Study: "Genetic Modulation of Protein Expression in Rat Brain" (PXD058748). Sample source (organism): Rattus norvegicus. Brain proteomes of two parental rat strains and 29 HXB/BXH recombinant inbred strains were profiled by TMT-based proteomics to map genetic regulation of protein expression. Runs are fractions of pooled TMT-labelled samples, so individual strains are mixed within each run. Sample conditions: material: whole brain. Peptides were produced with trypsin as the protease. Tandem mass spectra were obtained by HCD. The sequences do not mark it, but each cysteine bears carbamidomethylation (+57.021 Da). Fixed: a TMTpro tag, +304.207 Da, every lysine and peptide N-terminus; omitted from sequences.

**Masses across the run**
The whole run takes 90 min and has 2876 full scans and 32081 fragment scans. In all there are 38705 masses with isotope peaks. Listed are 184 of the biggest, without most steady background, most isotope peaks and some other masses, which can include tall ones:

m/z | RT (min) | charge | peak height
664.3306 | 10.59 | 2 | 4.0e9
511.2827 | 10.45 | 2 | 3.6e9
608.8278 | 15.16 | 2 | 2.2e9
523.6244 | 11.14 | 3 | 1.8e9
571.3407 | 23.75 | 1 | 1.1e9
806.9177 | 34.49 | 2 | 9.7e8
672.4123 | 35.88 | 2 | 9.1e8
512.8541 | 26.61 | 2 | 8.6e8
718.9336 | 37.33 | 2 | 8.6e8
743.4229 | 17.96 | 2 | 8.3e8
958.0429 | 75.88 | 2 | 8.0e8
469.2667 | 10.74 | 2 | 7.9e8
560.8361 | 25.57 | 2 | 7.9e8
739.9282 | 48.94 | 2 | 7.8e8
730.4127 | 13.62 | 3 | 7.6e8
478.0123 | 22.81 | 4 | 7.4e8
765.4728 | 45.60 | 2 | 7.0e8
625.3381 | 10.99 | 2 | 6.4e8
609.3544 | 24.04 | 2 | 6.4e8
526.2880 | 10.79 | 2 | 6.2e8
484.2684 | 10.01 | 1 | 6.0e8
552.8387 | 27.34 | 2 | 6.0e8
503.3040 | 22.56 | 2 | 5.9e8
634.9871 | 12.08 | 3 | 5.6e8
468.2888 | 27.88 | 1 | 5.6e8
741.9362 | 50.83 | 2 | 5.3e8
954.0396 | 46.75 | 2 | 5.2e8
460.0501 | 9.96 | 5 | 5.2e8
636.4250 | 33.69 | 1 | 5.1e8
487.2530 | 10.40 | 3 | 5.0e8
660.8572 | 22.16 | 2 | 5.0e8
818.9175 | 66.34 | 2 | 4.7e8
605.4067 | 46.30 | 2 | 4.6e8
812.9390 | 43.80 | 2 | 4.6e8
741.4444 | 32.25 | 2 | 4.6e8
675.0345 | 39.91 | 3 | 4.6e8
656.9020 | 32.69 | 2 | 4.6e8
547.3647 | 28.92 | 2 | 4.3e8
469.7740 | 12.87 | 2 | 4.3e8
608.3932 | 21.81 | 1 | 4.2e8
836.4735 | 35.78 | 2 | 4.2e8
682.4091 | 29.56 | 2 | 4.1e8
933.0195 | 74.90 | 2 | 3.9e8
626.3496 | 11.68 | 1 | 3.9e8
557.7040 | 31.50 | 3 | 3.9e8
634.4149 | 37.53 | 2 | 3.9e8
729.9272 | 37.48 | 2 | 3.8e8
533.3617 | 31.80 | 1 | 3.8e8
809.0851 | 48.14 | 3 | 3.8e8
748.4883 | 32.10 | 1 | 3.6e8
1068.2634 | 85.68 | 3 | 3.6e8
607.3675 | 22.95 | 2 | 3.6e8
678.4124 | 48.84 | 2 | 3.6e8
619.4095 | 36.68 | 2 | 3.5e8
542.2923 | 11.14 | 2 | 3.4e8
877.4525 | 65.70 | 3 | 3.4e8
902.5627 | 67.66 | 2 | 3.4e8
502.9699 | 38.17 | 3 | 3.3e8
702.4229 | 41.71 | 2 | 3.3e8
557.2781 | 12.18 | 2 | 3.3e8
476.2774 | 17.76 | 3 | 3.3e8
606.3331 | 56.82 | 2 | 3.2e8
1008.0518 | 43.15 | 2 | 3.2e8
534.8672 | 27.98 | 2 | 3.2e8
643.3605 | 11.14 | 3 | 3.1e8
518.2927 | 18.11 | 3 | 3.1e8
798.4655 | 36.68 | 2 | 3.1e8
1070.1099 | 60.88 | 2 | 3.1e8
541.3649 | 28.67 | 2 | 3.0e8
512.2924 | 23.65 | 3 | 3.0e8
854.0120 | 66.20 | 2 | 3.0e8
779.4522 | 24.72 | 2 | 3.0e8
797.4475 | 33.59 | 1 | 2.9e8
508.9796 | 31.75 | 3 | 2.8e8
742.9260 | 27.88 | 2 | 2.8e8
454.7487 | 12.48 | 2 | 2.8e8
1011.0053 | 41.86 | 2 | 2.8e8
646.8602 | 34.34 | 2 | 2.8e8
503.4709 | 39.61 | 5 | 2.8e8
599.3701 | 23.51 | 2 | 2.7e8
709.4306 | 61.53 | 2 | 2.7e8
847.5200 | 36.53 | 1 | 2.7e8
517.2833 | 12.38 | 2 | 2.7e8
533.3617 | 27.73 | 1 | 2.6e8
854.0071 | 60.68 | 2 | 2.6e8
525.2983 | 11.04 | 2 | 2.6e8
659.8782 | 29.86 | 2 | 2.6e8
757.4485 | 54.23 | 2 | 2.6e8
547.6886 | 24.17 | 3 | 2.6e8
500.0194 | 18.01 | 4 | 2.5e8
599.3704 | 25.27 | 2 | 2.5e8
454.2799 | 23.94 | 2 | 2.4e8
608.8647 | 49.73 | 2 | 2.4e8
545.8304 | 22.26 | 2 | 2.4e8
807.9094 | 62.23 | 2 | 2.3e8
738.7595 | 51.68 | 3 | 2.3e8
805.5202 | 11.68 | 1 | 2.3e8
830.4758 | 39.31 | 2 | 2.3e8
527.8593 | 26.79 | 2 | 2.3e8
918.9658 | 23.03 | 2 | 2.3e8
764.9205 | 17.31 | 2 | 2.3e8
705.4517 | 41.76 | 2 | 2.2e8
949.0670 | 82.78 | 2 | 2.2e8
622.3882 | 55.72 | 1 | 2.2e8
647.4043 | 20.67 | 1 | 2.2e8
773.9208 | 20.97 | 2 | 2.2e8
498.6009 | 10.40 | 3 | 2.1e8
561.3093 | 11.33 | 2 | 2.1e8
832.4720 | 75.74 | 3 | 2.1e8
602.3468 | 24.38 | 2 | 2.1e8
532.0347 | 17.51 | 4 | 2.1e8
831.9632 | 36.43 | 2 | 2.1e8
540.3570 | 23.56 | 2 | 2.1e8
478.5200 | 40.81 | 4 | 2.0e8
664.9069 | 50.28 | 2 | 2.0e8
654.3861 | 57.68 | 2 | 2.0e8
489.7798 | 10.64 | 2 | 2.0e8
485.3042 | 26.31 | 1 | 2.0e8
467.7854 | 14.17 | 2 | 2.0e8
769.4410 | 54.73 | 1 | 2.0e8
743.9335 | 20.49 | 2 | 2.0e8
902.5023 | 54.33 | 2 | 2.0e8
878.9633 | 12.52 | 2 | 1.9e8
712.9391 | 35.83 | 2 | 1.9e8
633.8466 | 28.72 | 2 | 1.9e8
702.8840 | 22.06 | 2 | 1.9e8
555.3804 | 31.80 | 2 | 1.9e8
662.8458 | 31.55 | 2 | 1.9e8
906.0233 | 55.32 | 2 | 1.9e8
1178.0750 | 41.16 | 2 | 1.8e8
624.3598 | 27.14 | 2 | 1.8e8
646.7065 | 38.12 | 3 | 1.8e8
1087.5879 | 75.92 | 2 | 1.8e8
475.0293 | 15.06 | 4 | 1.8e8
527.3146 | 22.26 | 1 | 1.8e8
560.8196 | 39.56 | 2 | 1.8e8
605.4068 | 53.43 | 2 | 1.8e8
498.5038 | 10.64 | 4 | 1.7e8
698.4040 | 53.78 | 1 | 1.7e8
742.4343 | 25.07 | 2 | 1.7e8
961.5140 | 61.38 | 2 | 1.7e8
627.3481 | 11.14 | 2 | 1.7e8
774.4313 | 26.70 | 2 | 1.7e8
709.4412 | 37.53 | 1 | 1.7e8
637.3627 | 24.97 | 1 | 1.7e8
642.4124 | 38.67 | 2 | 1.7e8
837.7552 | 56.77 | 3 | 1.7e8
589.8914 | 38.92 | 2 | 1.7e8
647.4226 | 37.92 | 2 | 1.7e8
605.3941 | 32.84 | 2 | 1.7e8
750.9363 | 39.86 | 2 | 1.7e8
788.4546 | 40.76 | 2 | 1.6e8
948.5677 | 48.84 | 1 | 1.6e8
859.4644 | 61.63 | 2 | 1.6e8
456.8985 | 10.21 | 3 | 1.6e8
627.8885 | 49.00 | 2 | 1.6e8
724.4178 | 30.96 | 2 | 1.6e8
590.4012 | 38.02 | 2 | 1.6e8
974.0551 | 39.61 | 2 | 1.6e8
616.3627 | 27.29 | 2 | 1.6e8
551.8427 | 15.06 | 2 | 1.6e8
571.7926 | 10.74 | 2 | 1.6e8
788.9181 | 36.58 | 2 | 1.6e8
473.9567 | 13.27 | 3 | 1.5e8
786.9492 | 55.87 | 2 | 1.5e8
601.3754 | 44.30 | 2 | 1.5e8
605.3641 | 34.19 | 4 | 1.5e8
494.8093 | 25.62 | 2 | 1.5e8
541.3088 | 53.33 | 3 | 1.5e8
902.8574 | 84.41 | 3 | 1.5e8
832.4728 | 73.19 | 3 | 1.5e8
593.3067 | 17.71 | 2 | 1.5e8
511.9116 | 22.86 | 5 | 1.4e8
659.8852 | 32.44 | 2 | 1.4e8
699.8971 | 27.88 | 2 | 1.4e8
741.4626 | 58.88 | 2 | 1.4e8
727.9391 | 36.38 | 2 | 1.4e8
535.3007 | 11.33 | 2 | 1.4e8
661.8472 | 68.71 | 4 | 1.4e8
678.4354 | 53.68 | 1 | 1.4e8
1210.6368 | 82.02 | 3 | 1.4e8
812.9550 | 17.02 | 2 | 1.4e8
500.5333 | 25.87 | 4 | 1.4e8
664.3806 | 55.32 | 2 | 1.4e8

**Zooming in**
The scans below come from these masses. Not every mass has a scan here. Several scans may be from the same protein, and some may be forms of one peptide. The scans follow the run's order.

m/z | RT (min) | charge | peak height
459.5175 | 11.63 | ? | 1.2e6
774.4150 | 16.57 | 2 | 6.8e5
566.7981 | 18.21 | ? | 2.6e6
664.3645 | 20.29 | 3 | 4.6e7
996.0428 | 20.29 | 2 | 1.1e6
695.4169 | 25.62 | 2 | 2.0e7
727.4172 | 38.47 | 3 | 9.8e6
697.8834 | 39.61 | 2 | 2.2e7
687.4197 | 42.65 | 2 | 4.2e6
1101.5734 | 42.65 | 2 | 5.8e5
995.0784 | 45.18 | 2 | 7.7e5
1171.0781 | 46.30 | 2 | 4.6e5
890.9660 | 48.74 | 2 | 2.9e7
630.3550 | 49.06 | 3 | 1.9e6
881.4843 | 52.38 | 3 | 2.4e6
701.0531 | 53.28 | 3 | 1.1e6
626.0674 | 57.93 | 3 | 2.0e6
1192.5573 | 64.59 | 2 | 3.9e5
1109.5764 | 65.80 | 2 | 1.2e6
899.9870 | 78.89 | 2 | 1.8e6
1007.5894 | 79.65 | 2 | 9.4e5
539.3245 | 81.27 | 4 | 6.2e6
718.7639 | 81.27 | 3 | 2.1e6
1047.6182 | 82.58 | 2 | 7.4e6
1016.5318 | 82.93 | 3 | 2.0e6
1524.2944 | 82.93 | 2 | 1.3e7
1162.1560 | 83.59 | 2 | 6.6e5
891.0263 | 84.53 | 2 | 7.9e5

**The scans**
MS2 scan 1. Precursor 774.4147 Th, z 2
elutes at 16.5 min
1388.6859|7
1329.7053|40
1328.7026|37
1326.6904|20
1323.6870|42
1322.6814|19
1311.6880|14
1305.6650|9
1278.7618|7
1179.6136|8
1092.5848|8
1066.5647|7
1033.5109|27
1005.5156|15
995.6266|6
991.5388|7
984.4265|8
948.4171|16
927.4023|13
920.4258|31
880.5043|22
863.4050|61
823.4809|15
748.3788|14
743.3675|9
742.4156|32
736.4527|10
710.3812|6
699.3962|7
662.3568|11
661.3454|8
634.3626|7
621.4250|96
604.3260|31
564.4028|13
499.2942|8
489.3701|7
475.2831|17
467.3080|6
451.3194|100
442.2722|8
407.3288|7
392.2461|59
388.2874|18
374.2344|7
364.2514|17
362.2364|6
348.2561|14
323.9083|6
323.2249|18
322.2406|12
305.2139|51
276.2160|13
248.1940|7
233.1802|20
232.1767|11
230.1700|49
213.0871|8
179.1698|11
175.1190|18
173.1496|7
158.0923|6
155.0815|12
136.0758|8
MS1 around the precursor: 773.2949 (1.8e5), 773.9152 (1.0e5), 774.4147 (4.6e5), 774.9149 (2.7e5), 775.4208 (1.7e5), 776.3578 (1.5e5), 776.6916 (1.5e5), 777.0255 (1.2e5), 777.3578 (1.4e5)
Peak assignments:
  451.32 y1
  564.40 y2
  621.43 y3
  736.45 y4
  823.48 y5
  880.50 y6
  392.25 b1
  927.40 b6
  984.43 b7
  991.54 y7-H2O
  1092.58 y8-CH4SO
  475.28 b2-CH4SO
  604.33 b3-CH4SO
  661.35 b4-CH4SO
  748.38 b5-CH4SO
  863.41 b6-CH4SO
  920.43 b7-CH4SO
  1033.51 b8-CH4SO
  364.25 a1
  742.42 precursor-CH4SO(2+)
  305.21 intact tag
Peptide: SM[+15.9949]EGSDGIK [99%]
From: E3 ubiquitin-protein ligase (Dtx3l, D3Z8X6)

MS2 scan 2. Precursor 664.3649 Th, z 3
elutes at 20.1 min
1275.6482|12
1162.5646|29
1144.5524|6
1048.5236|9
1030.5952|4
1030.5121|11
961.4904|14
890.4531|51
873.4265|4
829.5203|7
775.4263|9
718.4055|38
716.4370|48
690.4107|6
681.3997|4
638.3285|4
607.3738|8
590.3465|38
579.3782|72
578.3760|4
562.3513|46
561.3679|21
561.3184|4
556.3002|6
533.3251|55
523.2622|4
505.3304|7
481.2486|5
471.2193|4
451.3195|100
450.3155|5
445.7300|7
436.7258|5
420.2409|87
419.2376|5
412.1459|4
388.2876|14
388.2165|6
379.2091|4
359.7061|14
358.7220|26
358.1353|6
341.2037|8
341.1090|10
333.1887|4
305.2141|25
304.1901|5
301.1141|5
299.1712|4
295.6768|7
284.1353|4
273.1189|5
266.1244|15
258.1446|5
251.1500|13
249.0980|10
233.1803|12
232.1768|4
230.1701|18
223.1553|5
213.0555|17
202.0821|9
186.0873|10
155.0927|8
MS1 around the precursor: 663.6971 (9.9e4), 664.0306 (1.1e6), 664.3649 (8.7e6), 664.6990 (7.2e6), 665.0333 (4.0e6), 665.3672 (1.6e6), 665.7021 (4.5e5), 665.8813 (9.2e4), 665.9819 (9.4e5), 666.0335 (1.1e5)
Peak assignments:
  451.32 y1
  579.38 y2
  716.44 y3
  358.72 y3(2+)
  829.52 y4
  1030.60 y6
  420.24 b1
  533.33 b2
  590.35 b3
  718.41 b4
  775.43 b5
  890.45 b6
  961.49 b7
  1048.52 b8
  1162.56 b9
  1275.65 b10
  561.37 y2-H2O
  873.43 b6-NH3
  1030.51 b8-H2O
  1144.55 b9-H2O
  505.33 a2
  562.35 a3
  690.41 a4
  186.09 internal-GQ
  202.08 internal-SN
  223.16 internal-LH-CO
  251.15 internal-LH
  266.12 internal-HQ
  273.12 internal-ASN
  299.17 internal-IGQ
  301.11 internal-QGD
  358.14 internal-GQGD
  379.21 internal-LHQ
  305.21 intact tag
Peptide: DIGQGDASNLHQK [99%]
From: Large neutral amino acids transporter small subunit 1 (Slc7a5, Q63016)

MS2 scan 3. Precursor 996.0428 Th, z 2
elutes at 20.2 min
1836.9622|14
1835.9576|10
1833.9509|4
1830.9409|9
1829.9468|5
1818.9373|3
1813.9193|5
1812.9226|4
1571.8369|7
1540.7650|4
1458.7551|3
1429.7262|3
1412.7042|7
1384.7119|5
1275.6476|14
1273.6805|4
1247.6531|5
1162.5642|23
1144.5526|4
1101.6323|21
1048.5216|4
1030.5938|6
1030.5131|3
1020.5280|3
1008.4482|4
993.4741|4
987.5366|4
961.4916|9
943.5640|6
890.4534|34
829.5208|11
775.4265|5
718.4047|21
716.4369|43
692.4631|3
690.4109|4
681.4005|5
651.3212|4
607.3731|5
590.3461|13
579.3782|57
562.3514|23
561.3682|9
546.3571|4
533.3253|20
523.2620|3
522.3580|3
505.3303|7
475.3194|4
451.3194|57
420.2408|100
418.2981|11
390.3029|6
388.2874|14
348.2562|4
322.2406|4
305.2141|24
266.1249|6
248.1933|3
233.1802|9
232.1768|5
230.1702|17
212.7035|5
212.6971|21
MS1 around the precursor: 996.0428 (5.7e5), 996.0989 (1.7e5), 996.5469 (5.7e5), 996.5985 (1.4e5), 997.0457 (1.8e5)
The same neutral mass as scan 2, in a different charge state and at about the same time. The peaks in common include scan 2's b8, b9, b10, y1, y2, y3, y4 and y6.
Peak assignments:
  451.32 y1
  579.38 y2
  716.44 y3
  829.52 y4
  943.56 y5
  1030.59 y6
  1101.63 y7
  1273.68 y9
  1458.76 y11
  1571.84 y12
  420.24 b1
  533.33 b2
  590.35 b3
  718.40 b4
  775.43 b5
  890.45 b6
  961.49 b7
  1048.52 b8
  1162.56 b9
  1275.65 b10
  1412.70 b11
  1540.77 b12
  561.37 y2-H2O
  1384.71 y10-NH3
  1030.51 b8-H2O
  1144.55 b9-H2O
  505.33 a2
  562.35 a3
  690.41 a4
  1020.53 a8
  1247.65 a10
  987.54 precursor-NH3(2+)
  266.12 internal-HQ
  305.21 intact tag
Peptide: DIGQGDASNLHQK [99%]
From: Large neutral amino acids transporter small subunit 1 (Slc7a5, Q63016)

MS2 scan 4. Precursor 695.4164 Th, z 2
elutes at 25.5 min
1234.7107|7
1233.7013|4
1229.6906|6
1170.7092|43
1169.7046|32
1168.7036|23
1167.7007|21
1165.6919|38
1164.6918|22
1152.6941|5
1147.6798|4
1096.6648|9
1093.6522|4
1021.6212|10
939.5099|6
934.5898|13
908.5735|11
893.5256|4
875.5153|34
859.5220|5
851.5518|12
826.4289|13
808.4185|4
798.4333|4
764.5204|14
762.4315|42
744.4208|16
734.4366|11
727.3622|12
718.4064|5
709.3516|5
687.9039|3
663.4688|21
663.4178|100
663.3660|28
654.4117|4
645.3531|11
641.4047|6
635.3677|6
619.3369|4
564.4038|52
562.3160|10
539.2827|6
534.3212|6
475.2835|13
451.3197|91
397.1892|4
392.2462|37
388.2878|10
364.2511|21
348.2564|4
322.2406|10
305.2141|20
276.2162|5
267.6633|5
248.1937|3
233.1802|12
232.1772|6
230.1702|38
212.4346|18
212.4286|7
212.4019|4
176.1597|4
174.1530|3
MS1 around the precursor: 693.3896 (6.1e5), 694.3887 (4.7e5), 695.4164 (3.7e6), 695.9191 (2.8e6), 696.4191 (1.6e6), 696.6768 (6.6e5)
Peak assignments:
  451.32 y1
  564.40 y2
  663.47 y3
  764.52 y4
  851.55 y5
  392.25 b1
  539.28 b2
  727.36 b4
  826.43 b5
  939.51 b6
  934.59 y6-CH4SO
  475.28 b2-CH4SO
  562.32 b3-CH4SO
  663.37 b4-CH4SO
  709.35 b4-H2O
  762.43 b5-CH4SO
  808.42 b5-H2O
  875.52 b6-CH4SO
  364.25 a1
  798.43 a5
  663.42 precursor-CH4SO(2+)
  305.21 intact tag
Peptide: SM[+15.9949]STVIK [60%]; else SM[+15.9949]STVLK [40%]
From: Plasma membrane calcium-transporting ATPase 2 (Atp2b2, P11506) (or a close relative)

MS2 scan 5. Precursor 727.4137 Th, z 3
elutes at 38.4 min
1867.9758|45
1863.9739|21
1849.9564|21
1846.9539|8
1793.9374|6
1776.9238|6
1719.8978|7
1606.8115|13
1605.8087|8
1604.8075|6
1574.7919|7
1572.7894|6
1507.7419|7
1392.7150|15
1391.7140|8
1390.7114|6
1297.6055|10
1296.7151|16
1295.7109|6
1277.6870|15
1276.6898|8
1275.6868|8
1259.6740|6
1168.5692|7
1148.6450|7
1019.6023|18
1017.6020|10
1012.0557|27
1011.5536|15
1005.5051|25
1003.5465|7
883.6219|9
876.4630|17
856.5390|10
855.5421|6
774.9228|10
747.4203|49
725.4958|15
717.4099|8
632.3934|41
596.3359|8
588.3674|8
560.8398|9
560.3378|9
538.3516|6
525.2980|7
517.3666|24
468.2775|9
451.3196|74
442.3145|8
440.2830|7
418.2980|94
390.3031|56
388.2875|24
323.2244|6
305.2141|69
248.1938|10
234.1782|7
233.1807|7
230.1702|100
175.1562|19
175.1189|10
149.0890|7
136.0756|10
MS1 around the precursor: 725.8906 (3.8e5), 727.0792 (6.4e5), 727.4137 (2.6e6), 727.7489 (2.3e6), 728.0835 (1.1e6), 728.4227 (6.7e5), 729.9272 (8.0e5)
Peak assignments:
  451.32 y1
  883.62 y2
  442.31 y2(2+)
  588.37 y4(2+)
  717.41 y6(2+)
  774.92 y7(2+)
  418.30 b1
  517.37 b2
  632.39 b3
  747.42 b4
  876.46 b5
  1005.51 b6
  1168.57 b7
  1297.61 b8
  390.30 a1
  136.08 immonium Y
  305.21 intact tag
Peptide: IVDDEEYEKK [99%]
From: Sodium/calcium exchanger 2 (Slc8a2, P48768)

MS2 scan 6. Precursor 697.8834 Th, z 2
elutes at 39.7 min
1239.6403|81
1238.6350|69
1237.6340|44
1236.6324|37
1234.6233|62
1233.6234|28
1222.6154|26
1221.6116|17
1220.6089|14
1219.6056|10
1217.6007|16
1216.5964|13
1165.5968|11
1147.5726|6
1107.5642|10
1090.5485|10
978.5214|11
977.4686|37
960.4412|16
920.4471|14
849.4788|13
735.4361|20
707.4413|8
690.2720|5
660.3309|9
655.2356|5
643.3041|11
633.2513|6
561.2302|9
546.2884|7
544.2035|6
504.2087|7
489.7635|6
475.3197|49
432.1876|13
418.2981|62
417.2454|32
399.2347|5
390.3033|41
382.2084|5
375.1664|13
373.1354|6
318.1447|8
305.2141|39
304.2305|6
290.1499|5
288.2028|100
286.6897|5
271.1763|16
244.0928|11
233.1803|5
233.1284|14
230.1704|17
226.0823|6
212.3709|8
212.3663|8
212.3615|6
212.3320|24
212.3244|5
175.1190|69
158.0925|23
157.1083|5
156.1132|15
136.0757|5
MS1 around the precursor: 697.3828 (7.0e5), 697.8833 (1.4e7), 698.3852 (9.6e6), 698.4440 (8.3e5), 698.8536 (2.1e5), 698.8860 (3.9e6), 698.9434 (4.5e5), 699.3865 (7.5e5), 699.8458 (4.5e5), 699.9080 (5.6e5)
Peak assignments:
  175.12 y1
  288.20 y2
  417.25 y3
  546.29 y4
  660.33 y5
  920.45 y7
  977.47 y8
  418.30 b1
  475.32 b2
  735.44 b4
  849.48 b5
  978.52 b6
  1107.56 b7
  157.11 y1-H2O
  158.09 y1-NH3
  271.18 y2-NH3
  399.23 y3-H2O
  643.30 y5-NH3
  960.44 y8-NH3
  390.30 a1
  707.44 a4
  226.08 internal-NE-H2O
  244.09 internal-NE
  318.14 internal-GPY
  373.14 internal-NEE
  375.17 internal-PYN
  432.19 internal-GPYN
  504.21 internal-PYNE
  633.25 internal-PYNEE
  136.08 immonium Y
  305.21 intact tag
Peptide: LGPYNEELR [99%]
From: Tubulin-folding cofactor B (Tbcb, Q1RP74)

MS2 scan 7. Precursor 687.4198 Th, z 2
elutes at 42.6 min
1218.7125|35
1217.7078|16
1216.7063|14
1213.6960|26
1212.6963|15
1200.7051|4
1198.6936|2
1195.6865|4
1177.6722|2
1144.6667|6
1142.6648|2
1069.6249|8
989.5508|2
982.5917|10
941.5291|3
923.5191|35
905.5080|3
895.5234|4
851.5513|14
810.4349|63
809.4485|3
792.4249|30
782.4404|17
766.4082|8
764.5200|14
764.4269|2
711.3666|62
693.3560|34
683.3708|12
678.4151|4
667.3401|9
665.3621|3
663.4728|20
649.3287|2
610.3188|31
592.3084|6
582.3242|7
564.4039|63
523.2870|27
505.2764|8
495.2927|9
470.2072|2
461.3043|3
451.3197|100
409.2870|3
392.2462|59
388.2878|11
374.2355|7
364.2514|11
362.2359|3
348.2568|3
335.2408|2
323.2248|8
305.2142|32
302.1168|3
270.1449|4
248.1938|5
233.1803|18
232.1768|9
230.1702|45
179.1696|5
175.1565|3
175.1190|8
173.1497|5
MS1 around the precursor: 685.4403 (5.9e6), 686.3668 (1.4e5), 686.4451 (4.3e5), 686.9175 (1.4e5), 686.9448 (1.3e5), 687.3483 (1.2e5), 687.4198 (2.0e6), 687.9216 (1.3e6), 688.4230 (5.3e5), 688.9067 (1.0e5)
Peak assignments:
  451.32 y1
  564.40 y2
  663.47 y3
  764.52 y4
  851.55 y5
  982.59 y6
  392.25 b1
  523.29 b2
  610.32 b3
  711.37 b4
  810.43 b5
  923.52 b6
  505.28 b2-H2O
  592.31 b3-H2O
  693.36 b4-H2O
  792.42 b5-H2O
  905.51 b6-H2O
  364.25 a1
  495.29 a2
  582.32 a3
  683.37 a4
  782.44 a5
  895.52 a6
  678.42 precursor-H2O(2+)
  305.21 intact tag
Peptide: SMSTVIK [60%]; else SMSTVLK [40%]
From: Plasma membrane calcium-transporting ATPase 2 (Atp2b2, P11506) (or a close relative)

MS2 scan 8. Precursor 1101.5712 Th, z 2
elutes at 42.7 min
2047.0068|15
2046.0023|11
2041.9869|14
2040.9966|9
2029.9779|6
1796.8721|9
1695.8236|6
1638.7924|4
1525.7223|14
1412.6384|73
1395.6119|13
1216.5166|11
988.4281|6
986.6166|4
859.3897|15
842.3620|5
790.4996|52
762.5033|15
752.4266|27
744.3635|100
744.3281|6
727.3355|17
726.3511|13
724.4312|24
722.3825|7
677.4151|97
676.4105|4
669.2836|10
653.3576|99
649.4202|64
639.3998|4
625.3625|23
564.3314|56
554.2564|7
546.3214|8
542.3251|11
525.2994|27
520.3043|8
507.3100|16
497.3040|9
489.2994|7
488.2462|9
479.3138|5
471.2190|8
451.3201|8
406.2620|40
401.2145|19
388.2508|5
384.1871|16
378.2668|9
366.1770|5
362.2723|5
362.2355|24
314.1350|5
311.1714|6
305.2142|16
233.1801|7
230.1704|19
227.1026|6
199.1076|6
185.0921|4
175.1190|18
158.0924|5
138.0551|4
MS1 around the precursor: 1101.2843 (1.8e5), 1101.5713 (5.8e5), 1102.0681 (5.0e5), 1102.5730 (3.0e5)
Peak assignments:
  175.12 y1
  401.21 y3
  488.25 y4
  744.36 y6
  859.39 y7
  988.43 y8
  1216.52 y10
  1412.64 y12
  1525.72 y13
  1695.82 y15
  1796.87 y16
  406.26 b1
  507.31 b2
  564.33 b3
  677.42 b4
  790.50 b5
  986.62 b7
  158.09 y1-NH3
  384.19 y3-NH3
  471.22 y4-NH3
  726.35 y6-H2O
  727.34 y6-NH3
  842.36 y7-NH3
  1395.61 y12-NH3
  489.30 b2-H2O
  546.32 b3-H2O
  378.27 a1
  479.31 a2
  649.42 a4
  762.50 a5
  185.09 internal-SP
  199.11 internal-PE-CO
  227.10 internal-PE
  311.17 internal-PVN
  314.14 internal-SPE
  554.26 internal-PVNNE
  669.28 internal-PVNNED
  305.21 intact tag
Peptide: TTGLLPVNNEDQQSPER [99%]
From: Uncharacterized protein RGD1310509_predicted (Ccp110, A6I8I5)

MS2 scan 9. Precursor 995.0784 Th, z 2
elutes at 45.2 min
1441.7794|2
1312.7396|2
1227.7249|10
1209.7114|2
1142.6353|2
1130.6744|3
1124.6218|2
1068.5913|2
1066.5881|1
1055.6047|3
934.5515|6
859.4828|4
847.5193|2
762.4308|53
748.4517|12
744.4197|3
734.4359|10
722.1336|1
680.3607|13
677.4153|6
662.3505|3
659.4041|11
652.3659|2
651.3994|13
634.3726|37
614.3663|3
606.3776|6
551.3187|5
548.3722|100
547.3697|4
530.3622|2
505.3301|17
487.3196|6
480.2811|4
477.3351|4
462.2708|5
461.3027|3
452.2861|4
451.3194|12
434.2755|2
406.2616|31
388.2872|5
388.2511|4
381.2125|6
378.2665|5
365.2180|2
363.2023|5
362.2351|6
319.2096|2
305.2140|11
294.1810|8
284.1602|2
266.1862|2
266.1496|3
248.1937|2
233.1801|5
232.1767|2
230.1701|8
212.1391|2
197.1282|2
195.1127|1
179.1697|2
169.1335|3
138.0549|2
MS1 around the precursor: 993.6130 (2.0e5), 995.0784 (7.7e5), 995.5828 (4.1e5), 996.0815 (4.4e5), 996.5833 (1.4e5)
Peak assignments:
  451.32 y1
  548.37 y2
  677.42 y3
  748.45 y4
  847.52 y5
  934.55 y6
  1130.67 y8
  1227.72 y9
  614.37 y9(2+)
  406.26 b1
  505.33 b2
  634.37 b3
  762.43 b4
  859.48 b5
  1055.60 b7
  1142.64 b8
  1312.74 b10
  1441.78 b11
  530.36 y2-H2O
  659.40 y3-H2O
  1209.71 y9-H2O
  487.32 b2-H2O
  744.42 b4-H2O
  1124.62 b8-H2O
  378.27 a1
  477.34 a2
  606.38 a3
  734.44 a4
  169.13 internal-PV-CO
  195.11 internal-PP
  197.13 internal-PV
  266.15 internal-PVS-H2O
  284.16 internal-PVS
  294.18 internal-PPV
  381.21 internal-PPVS
  480.28 internal-PPVSV
  551.32 internal-PPVSVA
  305.21 intact tag
Peptide: TVEQPPVSVAEPK [99%]
From: DNA polymerase delta subunit 3 (Pold3, A0A8I6G366)

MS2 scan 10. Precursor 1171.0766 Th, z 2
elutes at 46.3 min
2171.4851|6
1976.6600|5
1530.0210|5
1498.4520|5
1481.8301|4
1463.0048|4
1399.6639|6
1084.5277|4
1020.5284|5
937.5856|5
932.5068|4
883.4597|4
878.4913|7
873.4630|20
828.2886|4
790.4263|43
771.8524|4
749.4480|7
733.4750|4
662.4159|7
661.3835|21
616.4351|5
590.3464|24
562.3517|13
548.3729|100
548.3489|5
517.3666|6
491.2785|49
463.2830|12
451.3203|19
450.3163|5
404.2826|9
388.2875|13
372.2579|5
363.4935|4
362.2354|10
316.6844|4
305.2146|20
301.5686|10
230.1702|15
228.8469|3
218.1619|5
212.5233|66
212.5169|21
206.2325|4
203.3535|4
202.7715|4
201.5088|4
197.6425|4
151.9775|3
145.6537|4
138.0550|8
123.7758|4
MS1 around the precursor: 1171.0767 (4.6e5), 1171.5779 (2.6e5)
Peak assignments:
  451.32 y1
  548.37 y2
  662.42 y3
  749.45 y4
  878.49 y5
  362.24 b1
  491.28 b2
  590.35 b3
  661.38 b4
  790.43 b5
  1084.53 b7
  873.46 b6-CH4SO
  1020.53 b7-CH4SO
  1399.66 b10-CH4SO
  463.28 a2
  562.35 a3
  305.21 intact tag
Peptide: GEVAEM[+15.9949]FSYEESNPK [99%]
From: Histocompatibility 13 (Predicted), isoform CRA_d (Hm13, A6KHP9)

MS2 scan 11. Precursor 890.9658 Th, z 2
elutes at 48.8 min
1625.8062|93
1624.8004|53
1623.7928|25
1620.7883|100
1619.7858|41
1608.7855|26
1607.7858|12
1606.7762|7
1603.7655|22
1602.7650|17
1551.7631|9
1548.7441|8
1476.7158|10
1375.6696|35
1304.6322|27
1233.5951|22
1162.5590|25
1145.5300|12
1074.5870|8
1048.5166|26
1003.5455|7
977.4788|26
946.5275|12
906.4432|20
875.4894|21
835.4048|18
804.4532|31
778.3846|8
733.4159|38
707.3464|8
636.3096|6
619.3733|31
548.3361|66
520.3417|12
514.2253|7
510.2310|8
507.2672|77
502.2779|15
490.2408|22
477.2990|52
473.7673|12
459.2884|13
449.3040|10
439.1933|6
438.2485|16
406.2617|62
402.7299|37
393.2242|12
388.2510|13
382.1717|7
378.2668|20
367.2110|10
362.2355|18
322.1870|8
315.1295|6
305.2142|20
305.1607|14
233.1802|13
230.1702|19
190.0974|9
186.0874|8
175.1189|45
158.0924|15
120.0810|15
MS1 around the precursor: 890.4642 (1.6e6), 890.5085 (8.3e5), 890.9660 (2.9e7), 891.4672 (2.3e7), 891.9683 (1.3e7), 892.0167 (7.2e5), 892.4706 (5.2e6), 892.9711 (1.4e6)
Peak assignments:
  175.12 y1
  322.19 y2
  393.22 y3
  507.27 y4
  636.31 y5
  707.35 y6
  778.38 y7
  835.40 y8
  906.44 y9
  977.48 y10
  1048.52 y11
  1162.56 y12
  1233.60 y13
  1304.63 y14
  1375.67 y15
  406.26 b1
  477.30 b2
  548.34 b3
  619.37 b4
  733.42 b5
  804.45 b6
  875.49 b7
  946.53 b8
  1003.55 b9
  1074.59 b10
  158.09 y1-NH3
  305.16 y2-NH3
  490.24 y4-NH3
  1145.53 y12-NH3
  459.29 b2-H2O
  378.27 a1
  449.30 a2
  520.34 a3
  186.09 internal-AN
  315.13 internal-AEN
  120.08 immonium F
  305.21 intact tag
Peptide: TAAANAAAGAAENAFR [99%]
From: Secretory carrier-associated membrane protein (Scamp3, E9PTW1)

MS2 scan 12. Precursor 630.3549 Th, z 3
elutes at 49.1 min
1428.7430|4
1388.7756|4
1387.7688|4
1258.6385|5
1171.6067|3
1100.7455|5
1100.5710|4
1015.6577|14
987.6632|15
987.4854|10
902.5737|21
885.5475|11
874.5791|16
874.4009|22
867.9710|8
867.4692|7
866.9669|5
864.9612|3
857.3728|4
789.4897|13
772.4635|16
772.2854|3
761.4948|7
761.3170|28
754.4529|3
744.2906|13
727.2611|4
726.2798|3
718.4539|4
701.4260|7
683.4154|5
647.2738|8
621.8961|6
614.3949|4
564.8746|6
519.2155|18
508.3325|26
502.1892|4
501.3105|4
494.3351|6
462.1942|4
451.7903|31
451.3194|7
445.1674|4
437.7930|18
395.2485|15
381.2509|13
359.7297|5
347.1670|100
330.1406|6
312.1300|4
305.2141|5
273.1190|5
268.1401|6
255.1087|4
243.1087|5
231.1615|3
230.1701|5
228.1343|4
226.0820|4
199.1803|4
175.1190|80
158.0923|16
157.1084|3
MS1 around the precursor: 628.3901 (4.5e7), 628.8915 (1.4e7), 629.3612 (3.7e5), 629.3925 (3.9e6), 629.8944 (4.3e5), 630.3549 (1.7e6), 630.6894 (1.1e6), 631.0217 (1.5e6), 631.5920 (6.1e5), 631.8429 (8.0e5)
Peak assignments:
  175.12 y1
  347.17 y3
  462.19 y4
  519.22 y5
  647.27 y6
  761.32 y7
  874.40 y8
  987.49 y9
  1100.57 y10
  1171.61 y11
  1258.64 y12
  1428.74 y14
  231.16 b1(2+)
  718.45 b4
  359.73 b4(2+)
  789.49 b5
  395.25 b5(2+)
  902.57 b6
  451.79 b6(2+)
  1015.66 b7
  508.33 b7(2+)
  564.87 b8(2+)
  621.90 b9(2+)
  157.11 y1-H2O
  158.09 y1-NH3
  273.12 y2-NH3
  330.14 y3-NH3
  445.17 y4-NH3
  502.19 y5-NH3
  744.29 y7-NH3
  857.37 y8-NH3
  501.31 b2-NH3
  614.39 b3-NH3
  701.43 b4-NH3
  772.46 b5-NH3
  885.55 b6-NH3
  761.49 a5
  874.58 a6
  987.66 a7
  228.13 internal-LN
  243.11 internal-NQ
  305.21 intact tag
Peptide: RGISALLLNQGDGDR [99%]
From: Sodium/calcium exchanger 2 (Slc8a2, P48768)

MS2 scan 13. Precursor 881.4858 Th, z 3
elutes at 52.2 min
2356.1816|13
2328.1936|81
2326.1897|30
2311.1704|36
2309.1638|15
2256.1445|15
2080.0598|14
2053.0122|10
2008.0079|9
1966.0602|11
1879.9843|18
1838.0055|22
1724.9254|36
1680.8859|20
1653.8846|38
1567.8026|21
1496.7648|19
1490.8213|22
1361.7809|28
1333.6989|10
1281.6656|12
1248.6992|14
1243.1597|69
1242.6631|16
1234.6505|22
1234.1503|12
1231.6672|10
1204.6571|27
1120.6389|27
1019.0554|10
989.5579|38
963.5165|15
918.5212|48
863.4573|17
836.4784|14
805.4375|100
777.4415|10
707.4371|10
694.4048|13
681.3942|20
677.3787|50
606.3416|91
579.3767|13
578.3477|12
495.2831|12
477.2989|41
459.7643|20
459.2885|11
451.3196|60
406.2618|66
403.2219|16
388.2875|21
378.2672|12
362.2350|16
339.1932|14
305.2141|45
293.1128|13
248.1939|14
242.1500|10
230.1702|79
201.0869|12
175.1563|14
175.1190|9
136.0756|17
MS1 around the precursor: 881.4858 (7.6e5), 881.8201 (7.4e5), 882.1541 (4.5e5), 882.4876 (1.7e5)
Peak assignments:
  451.32 y1
  579.38 y2
  707.44 y3
  836.48 y4
  1120.64 y7
  1248.70 y8
  1361.78 y9
  681.39 y9(2+)
  1490.82 y10
  1653.88 y11
  1724.93 y12
  1838.01 y13
  1966.06 y14
  1019.06 y15(2+)
  406.26 b1
  477.30 b2
  606.34 b3
  677.38 b4
  805.44 b5
  918.52 b6
  989.56 b7
  1281.67 b9
  1231.67 y8-NH3
  459.29 b2-H2O
  378.27 a1
  578.35 a3
  777.44 a5
  201.09 internal-AE
  242.15 internal-QL
  293.11 internal-YE
  136.08 immonium Y
  305.21 intact tag
Peptide: TAEAQLAYELQGAREQQK [99%]
From: Flotillin-2 (Flot2, Q9Z2S9)

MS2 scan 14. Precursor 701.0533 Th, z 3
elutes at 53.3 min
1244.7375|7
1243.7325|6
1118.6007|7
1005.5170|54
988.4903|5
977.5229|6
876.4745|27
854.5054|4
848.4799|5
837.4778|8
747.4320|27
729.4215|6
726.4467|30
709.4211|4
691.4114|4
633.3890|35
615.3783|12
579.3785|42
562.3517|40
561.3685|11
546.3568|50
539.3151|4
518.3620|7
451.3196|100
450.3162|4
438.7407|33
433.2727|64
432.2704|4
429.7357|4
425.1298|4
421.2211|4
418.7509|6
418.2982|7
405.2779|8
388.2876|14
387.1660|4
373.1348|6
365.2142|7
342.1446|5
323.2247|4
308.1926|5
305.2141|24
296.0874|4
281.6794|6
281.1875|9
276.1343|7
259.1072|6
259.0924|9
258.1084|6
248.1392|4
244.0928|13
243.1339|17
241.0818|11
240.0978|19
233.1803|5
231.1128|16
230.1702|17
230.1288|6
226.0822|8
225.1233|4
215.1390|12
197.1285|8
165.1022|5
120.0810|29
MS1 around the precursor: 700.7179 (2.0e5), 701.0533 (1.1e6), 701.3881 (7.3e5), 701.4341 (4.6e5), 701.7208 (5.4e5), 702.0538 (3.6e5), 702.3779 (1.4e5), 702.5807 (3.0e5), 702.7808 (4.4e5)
Peak assignments:
  451.32 y1
  579.38 y2
  726.45 y3
  854.51 y4
  433.27 b1
  546.36 b2
  633.39 b3
  747.43 b4
  876.47 b5
  1005.52 b6
  1118.60 b7
  561.37 y2-H2O
  562.35 y2-NH3
  281.68 y2-NH3(2+)
  709.42 y3-NH3
  837.48 y4-NH3
  615.38 b3-H2O
  729.42 b4-H2O
  988.49 b6-NH3
  405.28 a1
  518.36 a2
  848.48 a5
  977.52 a6
  215.14 internal-EL-CO
  225.12 internal-EL-H2O
  226.08 internal-NE-H2O
  240.10 internal-EQ-H2O
  241.08 internal-EE-H2O
  243.13 internal-EL
  244.09 internal-NE
  248.14 internal-QF-CO
  258.11 internal-EQ
  259.09 internal-EE
  276.13 internal-QF
  373.13 internal-NEE
  120.08 immonium F
  305.21 intact tag
Peptide: QLSNEELEQFQK [99%]
From: Isoleucine--tRNA ligase, cytoplasmic (Iars1, F1LS86)

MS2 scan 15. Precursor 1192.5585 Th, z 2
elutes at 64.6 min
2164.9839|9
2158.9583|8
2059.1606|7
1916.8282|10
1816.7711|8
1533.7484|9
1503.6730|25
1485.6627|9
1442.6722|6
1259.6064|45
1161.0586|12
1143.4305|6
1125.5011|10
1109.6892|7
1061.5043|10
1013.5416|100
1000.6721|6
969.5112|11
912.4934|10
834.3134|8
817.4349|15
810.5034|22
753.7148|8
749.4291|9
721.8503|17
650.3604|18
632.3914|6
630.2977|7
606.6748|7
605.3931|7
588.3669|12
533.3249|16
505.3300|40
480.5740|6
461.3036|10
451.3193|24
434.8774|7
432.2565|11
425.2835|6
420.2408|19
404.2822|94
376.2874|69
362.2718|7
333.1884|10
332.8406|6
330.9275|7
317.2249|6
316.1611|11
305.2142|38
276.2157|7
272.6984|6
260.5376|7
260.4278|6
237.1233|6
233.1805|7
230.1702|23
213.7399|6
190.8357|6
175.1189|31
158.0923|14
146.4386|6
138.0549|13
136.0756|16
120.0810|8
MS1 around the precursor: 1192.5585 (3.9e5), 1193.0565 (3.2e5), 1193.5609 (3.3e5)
Peak assignments:
  175.12 y1
  333.19 y3
  432.26 y4
  650.36 y6
  749.43 y7
  912.49 y8
  1013.54 y9
  1259.61 y11
  1503.67 y13
  404.28 b1
  505.33 b2
  1125.50 b7
  158.09 y1-NH3
  316.16 y3-NH3
  1485.66 y13-H2O
  1916.83 y17-CH4SO
  588.37 b3-CH4SO
  817.43 b5-CH4SO
  1061.50 b7-CH4SO
  376.29 a1
  120.08 immonium F
  136.08 immonium Y
  305.21 intact tag
Peptide: VTM[+15.9949]NDEDMDTYVFAVGTR [99%]
From: PAT complex subunit CCDC47 (Ccdc47, Q5U2X6)

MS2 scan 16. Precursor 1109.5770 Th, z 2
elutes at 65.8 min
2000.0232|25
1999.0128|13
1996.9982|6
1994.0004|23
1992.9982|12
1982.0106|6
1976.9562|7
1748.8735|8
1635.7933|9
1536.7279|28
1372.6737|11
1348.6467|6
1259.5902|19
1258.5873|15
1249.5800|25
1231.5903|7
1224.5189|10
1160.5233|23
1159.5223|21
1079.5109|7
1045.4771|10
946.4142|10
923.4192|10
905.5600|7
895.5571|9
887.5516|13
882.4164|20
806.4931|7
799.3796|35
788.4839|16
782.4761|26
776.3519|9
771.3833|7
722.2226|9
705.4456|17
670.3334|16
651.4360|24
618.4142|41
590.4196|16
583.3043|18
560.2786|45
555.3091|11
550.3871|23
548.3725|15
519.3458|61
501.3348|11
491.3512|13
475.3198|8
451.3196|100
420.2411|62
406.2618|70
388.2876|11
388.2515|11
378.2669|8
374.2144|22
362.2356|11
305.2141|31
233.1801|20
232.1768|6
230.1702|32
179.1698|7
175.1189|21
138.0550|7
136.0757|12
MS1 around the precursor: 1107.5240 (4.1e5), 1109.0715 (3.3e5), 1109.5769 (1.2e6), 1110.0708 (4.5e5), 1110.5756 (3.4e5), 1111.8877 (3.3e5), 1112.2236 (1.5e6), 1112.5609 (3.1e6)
Peak assignments:
  175.12 y1
  374.21 y3
  560.28 y5
  776.35 y7
  923.42 y8
  406.26 b1
  519.35 b2
  618.41 b3
  705.45 b4
  806.49 b5
  905.56 b6
  1249.58 y12-CH4SO
  1348.65 y13-CH4SO
  1536.73 y15-CH4SO
  1635.79 y16-CH4SO
  1748.87 y17-CH4SO
  501.33 b2-H2O
  788.48 b5-H2O
  887.55 b6-H2O
  378.27 a1
  491.35 a2
  590.42 a3
  305.21 intact tag
Peptide: TLVSTVGSM[+15.9949]VFSEGEAQR [90%]
From: Ribosome-binding protein 1 (Rrbp1, F1M853)

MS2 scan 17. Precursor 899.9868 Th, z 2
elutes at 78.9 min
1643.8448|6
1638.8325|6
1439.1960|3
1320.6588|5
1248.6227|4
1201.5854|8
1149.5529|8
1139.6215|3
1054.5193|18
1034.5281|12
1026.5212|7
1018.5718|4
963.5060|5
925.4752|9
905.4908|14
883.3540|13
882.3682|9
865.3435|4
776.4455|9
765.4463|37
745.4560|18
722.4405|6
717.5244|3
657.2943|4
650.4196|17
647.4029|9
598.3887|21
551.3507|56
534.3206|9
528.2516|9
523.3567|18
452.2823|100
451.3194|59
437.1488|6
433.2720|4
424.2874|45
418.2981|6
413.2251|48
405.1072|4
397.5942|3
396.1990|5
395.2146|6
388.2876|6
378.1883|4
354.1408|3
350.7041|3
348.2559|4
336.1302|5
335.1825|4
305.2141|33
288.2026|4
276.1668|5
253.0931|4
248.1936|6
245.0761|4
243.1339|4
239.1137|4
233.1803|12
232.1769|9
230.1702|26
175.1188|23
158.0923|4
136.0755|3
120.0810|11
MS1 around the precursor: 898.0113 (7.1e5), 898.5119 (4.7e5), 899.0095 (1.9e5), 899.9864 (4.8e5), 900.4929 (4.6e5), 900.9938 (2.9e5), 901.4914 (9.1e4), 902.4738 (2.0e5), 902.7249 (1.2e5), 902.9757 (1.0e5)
Peak assignments:
  451.32 y1
  598.39 y2
  745.46 y3
  1034.53 y5
  1149.55 y6
  1248.62 y7
  452.28 b1
  551.35 b2
  650.42 b3
  765.45 b4
  925.48 b5
  1054.52 b6
  1201.59 b7
  424.29 a1
  523.36 a2
  1026.52 a6
  405.11 internal-DCE
  437.15 internal-CEF
  120.08 immonium F
  305.21 intact tag
Peptide: FVVDCEFFK [99%]
From: GPI inositol-deacylase (Pgap1, Q765A7)

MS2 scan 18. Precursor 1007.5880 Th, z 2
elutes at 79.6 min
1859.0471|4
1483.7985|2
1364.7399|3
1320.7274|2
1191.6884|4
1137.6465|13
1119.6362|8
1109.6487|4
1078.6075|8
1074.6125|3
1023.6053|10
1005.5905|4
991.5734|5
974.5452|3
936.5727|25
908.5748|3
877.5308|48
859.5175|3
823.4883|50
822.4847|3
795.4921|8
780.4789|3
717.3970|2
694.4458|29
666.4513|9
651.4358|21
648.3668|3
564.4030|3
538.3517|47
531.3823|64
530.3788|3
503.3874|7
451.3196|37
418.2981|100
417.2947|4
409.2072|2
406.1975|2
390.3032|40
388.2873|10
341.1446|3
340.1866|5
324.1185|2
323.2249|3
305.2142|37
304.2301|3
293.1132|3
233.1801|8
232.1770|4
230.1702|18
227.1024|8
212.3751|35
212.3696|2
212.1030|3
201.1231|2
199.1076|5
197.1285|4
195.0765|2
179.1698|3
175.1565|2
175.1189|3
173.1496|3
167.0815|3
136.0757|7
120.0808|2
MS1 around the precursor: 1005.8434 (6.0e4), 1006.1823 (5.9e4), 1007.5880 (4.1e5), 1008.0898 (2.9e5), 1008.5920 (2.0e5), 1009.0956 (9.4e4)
Peak assignments:
  451.32 y1
  538.35 y2
  651.44 y3
  780.48 y4
  877.53 y5
  991.57 y6
  1078.61 y7
  1191.69 y8
  1320.73 y9
  1483.80 y10
  418.30 b1
  531.38 b2
  694.45 b3
  823.49 b4
  936.57 b5
  1023.61 b6
  1137.65 b7
  859.52 y5-H2O
  974.55 y6-NH3
  1005.59 b6-H2O
  1119.64 b7-H2O
  390.30 a1
  503.39 a2
  666.45 a3
  795.49 a4
  908.57 a5
  1109.65 a7
  199.11 internal-PE-CO
  201.12 internal-LS
  212.10 internal-NP
  227.10 internal-PE
  293.11 internal-YE
  340.19 internal-PEI
  341.14 internal-NPE
  406.20 internal-LYE
  136.08 immonium Y
  305.21 intact tag
Peptide: LLYELSNPEISK [99%]
From: DmX-like protein 1 (Dmxl1, A0A8I5ZU67)

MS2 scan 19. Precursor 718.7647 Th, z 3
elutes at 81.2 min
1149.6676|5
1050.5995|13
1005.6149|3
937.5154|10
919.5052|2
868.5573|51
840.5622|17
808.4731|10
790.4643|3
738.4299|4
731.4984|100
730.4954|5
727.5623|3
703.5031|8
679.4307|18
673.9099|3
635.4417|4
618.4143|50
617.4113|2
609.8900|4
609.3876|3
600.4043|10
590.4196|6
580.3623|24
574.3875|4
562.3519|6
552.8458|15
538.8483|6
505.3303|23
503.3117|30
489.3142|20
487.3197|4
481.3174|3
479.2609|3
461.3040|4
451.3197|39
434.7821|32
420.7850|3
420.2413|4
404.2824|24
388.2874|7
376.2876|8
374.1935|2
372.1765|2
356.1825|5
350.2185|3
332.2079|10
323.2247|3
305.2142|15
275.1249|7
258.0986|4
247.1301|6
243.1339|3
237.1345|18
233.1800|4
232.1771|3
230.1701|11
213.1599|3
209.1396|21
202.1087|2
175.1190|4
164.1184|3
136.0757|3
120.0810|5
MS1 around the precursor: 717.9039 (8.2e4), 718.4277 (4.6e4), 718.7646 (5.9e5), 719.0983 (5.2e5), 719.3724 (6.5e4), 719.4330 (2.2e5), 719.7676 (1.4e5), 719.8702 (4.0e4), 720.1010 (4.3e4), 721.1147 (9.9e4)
Peak assignments:
  451.32 y1
  580.36 y2
  679.43 y3
  808.47 y4
  937.52 y5
  1050.60 y6
  1149.67 y7
  404.28 b1
  505.33 b2
  618.41 b3
  731.50 b4
  868.56 b5
  434.78 b5(2+)
  1005.61 b6
  503.31 b6(2+)
  552.85 b7(2+)
  609.39 b8(2+)
  673.91 b9(2+)
  738.43 b10(2+)
  562.35 y2-H2O
  790.46 y4-H2O
  919.51 y5-H2O
  487.32 b2-H2O
  600.40 b3-H2O
  376.29 a1
  590.42 a3
  703.50 a4
  840.56 a5
  209.14 internal-HV-CO
  213.16 internal-VL
  237.13 internal-HV
  243.13 internal-LE
  247.13 internal-HH-CO
  275.12 internal-HH
  350.22 internal-HVL
  372.18 internal-LEE
  374.19 internal-HHV
  479.26 internal-HVLE
  305.21 intact tag
  609.89 b8(2+) M+1
Peptide: VTLLHHVLEEVEK [99%]
From: Inverted formin 2 (Inf2, A0ABK0LVR6)

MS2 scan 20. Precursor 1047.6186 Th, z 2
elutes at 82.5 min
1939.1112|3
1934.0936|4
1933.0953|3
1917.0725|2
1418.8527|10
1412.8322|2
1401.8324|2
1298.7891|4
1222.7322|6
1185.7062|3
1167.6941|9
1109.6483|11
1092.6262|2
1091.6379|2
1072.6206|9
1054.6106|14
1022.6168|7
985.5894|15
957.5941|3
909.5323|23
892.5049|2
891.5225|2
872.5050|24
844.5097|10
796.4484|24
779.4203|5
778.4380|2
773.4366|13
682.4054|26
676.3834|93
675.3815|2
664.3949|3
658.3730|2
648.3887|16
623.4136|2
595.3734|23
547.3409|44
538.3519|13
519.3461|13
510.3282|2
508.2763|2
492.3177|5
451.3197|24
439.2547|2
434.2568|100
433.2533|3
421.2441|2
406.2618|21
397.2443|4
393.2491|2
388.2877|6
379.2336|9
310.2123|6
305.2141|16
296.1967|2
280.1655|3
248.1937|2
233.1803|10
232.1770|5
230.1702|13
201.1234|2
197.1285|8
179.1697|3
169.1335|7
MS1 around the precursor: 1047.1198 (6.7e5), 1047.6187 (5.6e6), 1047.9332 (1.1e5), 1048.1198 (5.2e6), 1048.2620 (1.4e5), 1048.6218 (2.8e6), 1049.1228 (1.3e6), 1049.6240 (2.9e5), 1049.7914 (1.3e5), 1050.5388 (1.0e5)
Peak assignments:
  451.32 y1
  538.35 y2
  595.37 y3
  682.41 y4
  796.45 y5
  909.53 y6
  1022.62 y7
  1109.65 y8
  1222.73 y9
  1418.85 y11
  434.26 b1
  547.34 b2
  676.38 b3
  773.44 b4
  872.51 b5
  985.59 b6
  1072.62 b7
  1185.71 b8
  1298.79 b9
  1412.83 b10
  664.39 y4-H2O
  778.44 y5-H2O
  779.42 y5-NH3
  891.52 y6-H2O
  892.50 y6-NH3
  1091.64 y8-H2O
  1092.63 y8-NH3
  1401.83 y11-NH3
  658.37 b3-H2O
  1054.61 b7-H2O
  1167.69 b8-H2O
  406.26 a1
  519.35 a2
  648.39 a3
  844.51 a5
  957.59 a6
  169.13 internal-PV-CO
  197.13 internal-PV
  201.12 internal-LS
  310.21 internal-PVL
  397.24 internal-PVLS
  439.25 internal-IEPV
  510.33 internal-PVLSI
  623.41 internal-PVLSIL
  305.21 intact tag
Peptide: EIEPVLSILNSGSK [99%]
From: Nitric oxide synthase 1 (Nos1, P29476)

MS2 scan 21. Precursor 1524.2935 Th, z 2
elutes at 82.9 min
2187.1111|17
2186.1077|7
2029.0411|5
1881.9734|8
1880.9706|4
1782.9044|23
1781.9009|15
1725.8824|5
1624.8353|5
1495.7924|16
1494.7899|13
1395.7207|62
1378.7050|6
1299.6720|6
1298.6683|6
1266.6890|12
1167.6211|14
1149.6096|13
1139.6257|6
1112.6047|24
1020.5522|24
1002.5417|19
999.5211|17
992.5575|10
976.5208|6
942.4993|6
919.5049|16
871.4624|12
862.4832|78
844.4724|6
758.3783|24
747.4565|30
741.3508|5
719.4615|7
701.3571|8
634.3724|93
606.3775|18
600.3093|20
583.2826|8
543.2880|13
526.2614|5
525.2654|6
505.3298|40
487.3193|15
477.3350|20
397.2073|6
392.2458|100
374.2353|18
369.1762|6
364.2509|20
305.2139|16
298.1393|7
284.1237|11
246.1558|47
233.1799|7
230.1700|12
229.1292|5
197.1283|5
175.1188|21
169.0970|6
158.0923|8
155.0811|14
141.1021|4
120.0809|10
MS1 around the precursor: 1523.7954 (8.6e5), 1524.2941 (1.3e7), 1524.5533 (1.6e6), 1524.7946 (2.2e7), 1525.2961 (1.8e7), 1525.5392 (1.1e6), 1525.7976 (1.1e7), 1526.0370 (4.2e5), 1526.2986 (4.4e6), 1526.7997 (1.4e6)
Peak assignments:
  175.12 y1
  246.16 y2
  543.29 y5
  600.31 y6
  701.36 y7
  758.38 y8
  871.46 y9
  942.50 y10
  999.52 y11
  1112.60 y12
  1298.67 y14
  1395.72 y15
  1494.79 y16
  1781.90 y19
  1880.97 y20
  2186.11 y23
  392.25 b1
  505.33 b2
  634.37 b3
  747.46 b4
  862.48 b5
  919.50 b6
  1020.55 b7
  1167.62 b8
  1266.69 b9
  158.09 y1-NH3
  229.13 y2-NH3
  526.26 y5-NH3
  583.28 y6-NH3
  741.35 y8-NH3
  1378.71 y15-NH3
  487.32 b2-H2O
  844.47 b5-H2O
  1002.54 b7-H2O
  1149.61 b8-H2O
  364.25 a1
  477.34 a2
  606.38 a3
  719.46 a4
  992.56 a7
  1139.63 a8
  141.10 internal-PA-CO
  155.08 internal-PG
  169.10 internal-PA
  197.13 internal-VP
  284.12 internal-PGE
  298.14 internal-PAE
  369.18 internal-PAEA
  397.21 internal-PGEL
  525.27 internal-PGELGA
  120.08 immonium F
  305.21 intact tag
  1299.67 y14 M+1
  1495.79 y16 M+1
  1782.90 y19 M+1
  1881.97 y20 M+1
  2187.11 y23 M+1
Peptide: SIELDGTFVGTEVPGELGALGTGPAEAR [99%]
From: Sodium/calcium exchanger 2 (Slc8a2, P48768)

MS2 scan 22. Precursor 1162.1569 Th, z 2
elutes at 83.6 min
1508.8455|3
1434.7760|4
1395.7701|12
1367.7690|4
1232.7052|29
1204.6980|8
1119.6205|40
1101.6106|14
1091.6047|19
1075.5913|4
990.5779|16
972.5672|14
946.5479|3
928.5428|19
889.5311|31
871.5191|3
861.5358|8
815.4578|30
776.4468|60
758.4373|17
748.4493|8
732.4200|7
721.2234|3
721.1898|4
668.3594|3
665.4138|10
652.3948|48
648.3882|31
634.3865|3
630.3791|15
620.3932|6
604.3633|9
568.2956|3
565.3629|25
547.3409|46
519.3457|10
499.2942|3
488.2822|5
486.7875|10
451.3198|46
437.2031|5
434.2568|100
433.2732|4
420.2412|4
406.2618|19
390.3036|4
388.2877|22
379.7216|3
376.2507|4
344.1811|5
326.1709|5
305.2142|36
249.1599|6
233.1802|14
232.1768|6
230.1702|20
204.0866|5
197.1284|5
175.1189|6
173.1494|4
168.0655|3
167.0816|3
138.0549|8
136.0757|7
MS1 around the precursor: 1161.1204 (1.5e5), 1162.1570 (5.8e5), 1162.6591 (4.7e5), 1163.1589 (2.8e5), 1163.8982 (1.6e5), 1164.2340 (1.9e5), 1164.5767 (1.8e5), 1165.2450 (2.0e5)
Peak assignments:
  451.32 y1
  565.36 y2
  652.39 y3
  815.46 y4
  928.54 y5
  1091.60 y6
  1204.70 y7
  1434.78 y9
  434.26 b1
  547.34 b2
  648.39 b3
  776.45 b4
  889.53 b5
  990.58 b6
  1119.62 b7
  1232.71 b8
  1395.77 b9
  1508.85 b10
  634.39 y3-H2O
  630.38 b3-H2O
  758.44 b4-H2O
  871.52 b5-H2O
  972.57 b6-H2O
  1101.61 b7-H2O
  406.26 a1
  519.35 a2
  620.39 a3
  748.45 a4
  861.54 a5
  1367.77 a9
  326.17 internal-LTE-H2O
  344.18 internal-LTE
  136.08 immonium Y
  305.21 intact tag
Peptide: ELTQLTELYLYSNK [99%]
From: Leucine-rich repeat protein SHOC-2 (Shoc2, Q6AYI5)

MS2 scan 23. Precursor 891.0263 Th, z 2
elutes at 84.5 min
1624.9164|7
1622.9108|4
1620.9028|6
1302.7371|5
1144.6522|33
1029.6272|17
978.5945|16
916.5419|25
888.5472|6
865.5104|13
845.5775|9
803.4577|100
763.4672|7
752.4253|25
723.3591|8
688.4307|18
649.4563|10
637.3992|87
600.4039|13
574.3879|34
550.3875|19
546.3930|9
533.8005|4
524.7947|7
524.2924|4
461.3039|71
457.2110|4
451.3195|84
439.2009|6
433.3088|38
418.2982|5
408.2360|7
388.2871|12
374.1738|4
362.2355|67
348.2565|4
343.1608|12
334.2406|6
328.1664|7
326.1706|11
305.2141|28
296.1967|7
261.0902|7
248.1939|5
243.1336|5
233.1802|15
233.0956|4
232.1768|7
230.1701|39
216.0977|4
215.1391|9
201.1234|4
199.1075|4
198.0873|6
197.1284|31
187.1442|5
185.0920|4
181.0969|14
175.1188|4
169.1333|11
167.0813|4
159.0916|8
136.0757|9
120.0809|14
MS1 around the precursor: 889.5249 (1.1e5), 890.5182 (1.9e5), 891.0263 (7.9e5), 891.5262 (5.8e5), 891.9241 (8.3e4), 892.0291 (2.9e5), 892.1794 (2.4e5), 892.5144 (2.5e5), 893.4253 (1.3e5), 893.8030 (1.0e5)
Peak assignments:
  451.32 y1
  637.40 y2
  752.43 y3
  865.51 y4
  978.59 y5
  362.24 b1
  461.30 b2
  574.39 b3
  688.43 b4
  803.46 b5
  916.54 b6
  1029.63 b7
  1144.65 b8
  1302.74 y8-H2O
  334.24 a1
  433.31 a2
  546.39 a3
  888.55 a6
  343.16 internal-IND
  159.09 immonium W
  305.21 intact tag
Peptide: GVINDILDWK [99%]
From: Acetyl-CoA carboxylase 1 (Acaca, P11497)

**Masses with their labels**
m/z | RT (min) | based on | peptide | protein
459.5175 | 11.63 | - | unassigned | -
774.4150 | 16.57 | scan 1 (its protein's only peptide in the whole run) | SM[+15.9949]EGSDGIK | Dtx3l (rests on one peptide)
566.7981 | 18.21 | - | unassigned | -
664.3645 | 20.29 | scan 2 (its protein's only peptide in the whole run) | DIGQGDASNLHQK | Slc7a5 (rests on one peptide)
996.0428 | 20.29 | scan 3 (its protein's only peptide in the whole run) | DIGQGDASNLHQK | Slc7a5 (rests on one peptide)
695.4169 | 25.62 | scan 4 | SM[+15.9949]STVIK (I or L uncertain) | Atp2b2 (or a close relative)
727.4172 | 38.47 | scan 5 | IVDDEEYEKK | Slc8a2
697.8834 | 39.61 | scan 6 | LGPYNEELR | Tbcb
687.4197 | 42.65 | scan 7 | SMSTVIK (I or L uncertain) | Atp2b2 (or a close relative)
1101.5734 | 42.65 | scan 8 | TTGLLPVNNEDQQSPER | Ccp110
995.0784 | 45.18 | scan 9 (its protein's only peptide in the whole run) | TVEQPPVSVAEPK | Pold3 (rests on one peptide)
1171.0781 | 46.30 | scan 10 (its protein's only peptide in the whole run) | GEVAEM[+15.9949]FSYEESNPK | Hm13 (rests on one peptide)
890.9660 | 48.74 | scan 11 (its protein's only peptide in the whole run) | TAAANAAAGAAENAFR | Scamp3 (rests on one peptide)
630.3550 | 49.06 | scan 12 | RGISALLLNQGDGDR | Slc8a2
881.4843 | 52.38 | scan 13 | TAEAQLAYELQGAREQQK | Flot2
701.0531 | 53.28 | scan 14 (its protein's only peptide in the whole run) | QLSNEELEQFQK | Iars1 (rests on one peptide)
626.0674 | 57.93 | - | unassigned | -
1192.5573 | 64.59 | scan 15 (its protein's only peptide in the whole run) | VTM[+15.9949]NDEDMDTYVFAVGTR | Ccdc47 (rests on one peptide)
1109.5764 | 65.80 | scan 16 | TLVSTVGSM[+15.9949]VFSEGEAQR | Rrbp1
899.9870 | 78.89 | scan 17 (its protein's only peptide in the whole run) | FVVDCEFFK | Pgap1 (rests on one peptide)
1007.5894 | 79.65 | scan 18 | LLYELSNPEISK | Dmxl1
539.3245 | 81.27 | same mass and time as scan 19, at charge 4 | VTLLHHVLEEVEK | Inf2
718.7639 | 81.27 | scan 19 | VTLLHHVLEEVEK | Inf2
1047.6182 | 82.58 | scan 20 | EIEPVLSILNSGSK | Nos1
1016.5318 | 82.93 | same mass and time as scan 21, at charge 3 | SIELDGTFVGTEVPGELGALGTGPAEAR | Slc8a2
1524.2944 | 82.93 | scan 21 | SIELDGTFVGTEVPGELGALGTGPAEAR | Slc8a2
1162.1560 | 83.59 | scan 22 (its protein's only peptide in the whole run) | ELTQLTELYLYSNK | Shoc2 (rests on one peptide)
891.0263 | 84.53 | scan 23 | GVINDILDWK | Acaca

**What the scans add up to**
- Scans 5, 12 and 21: 3 peptides of Sodium/calcium exchanger 2 (Slc8a2, P48768). These scans cover residues 279-306, 595-604 and 619-633 of its 921 residues.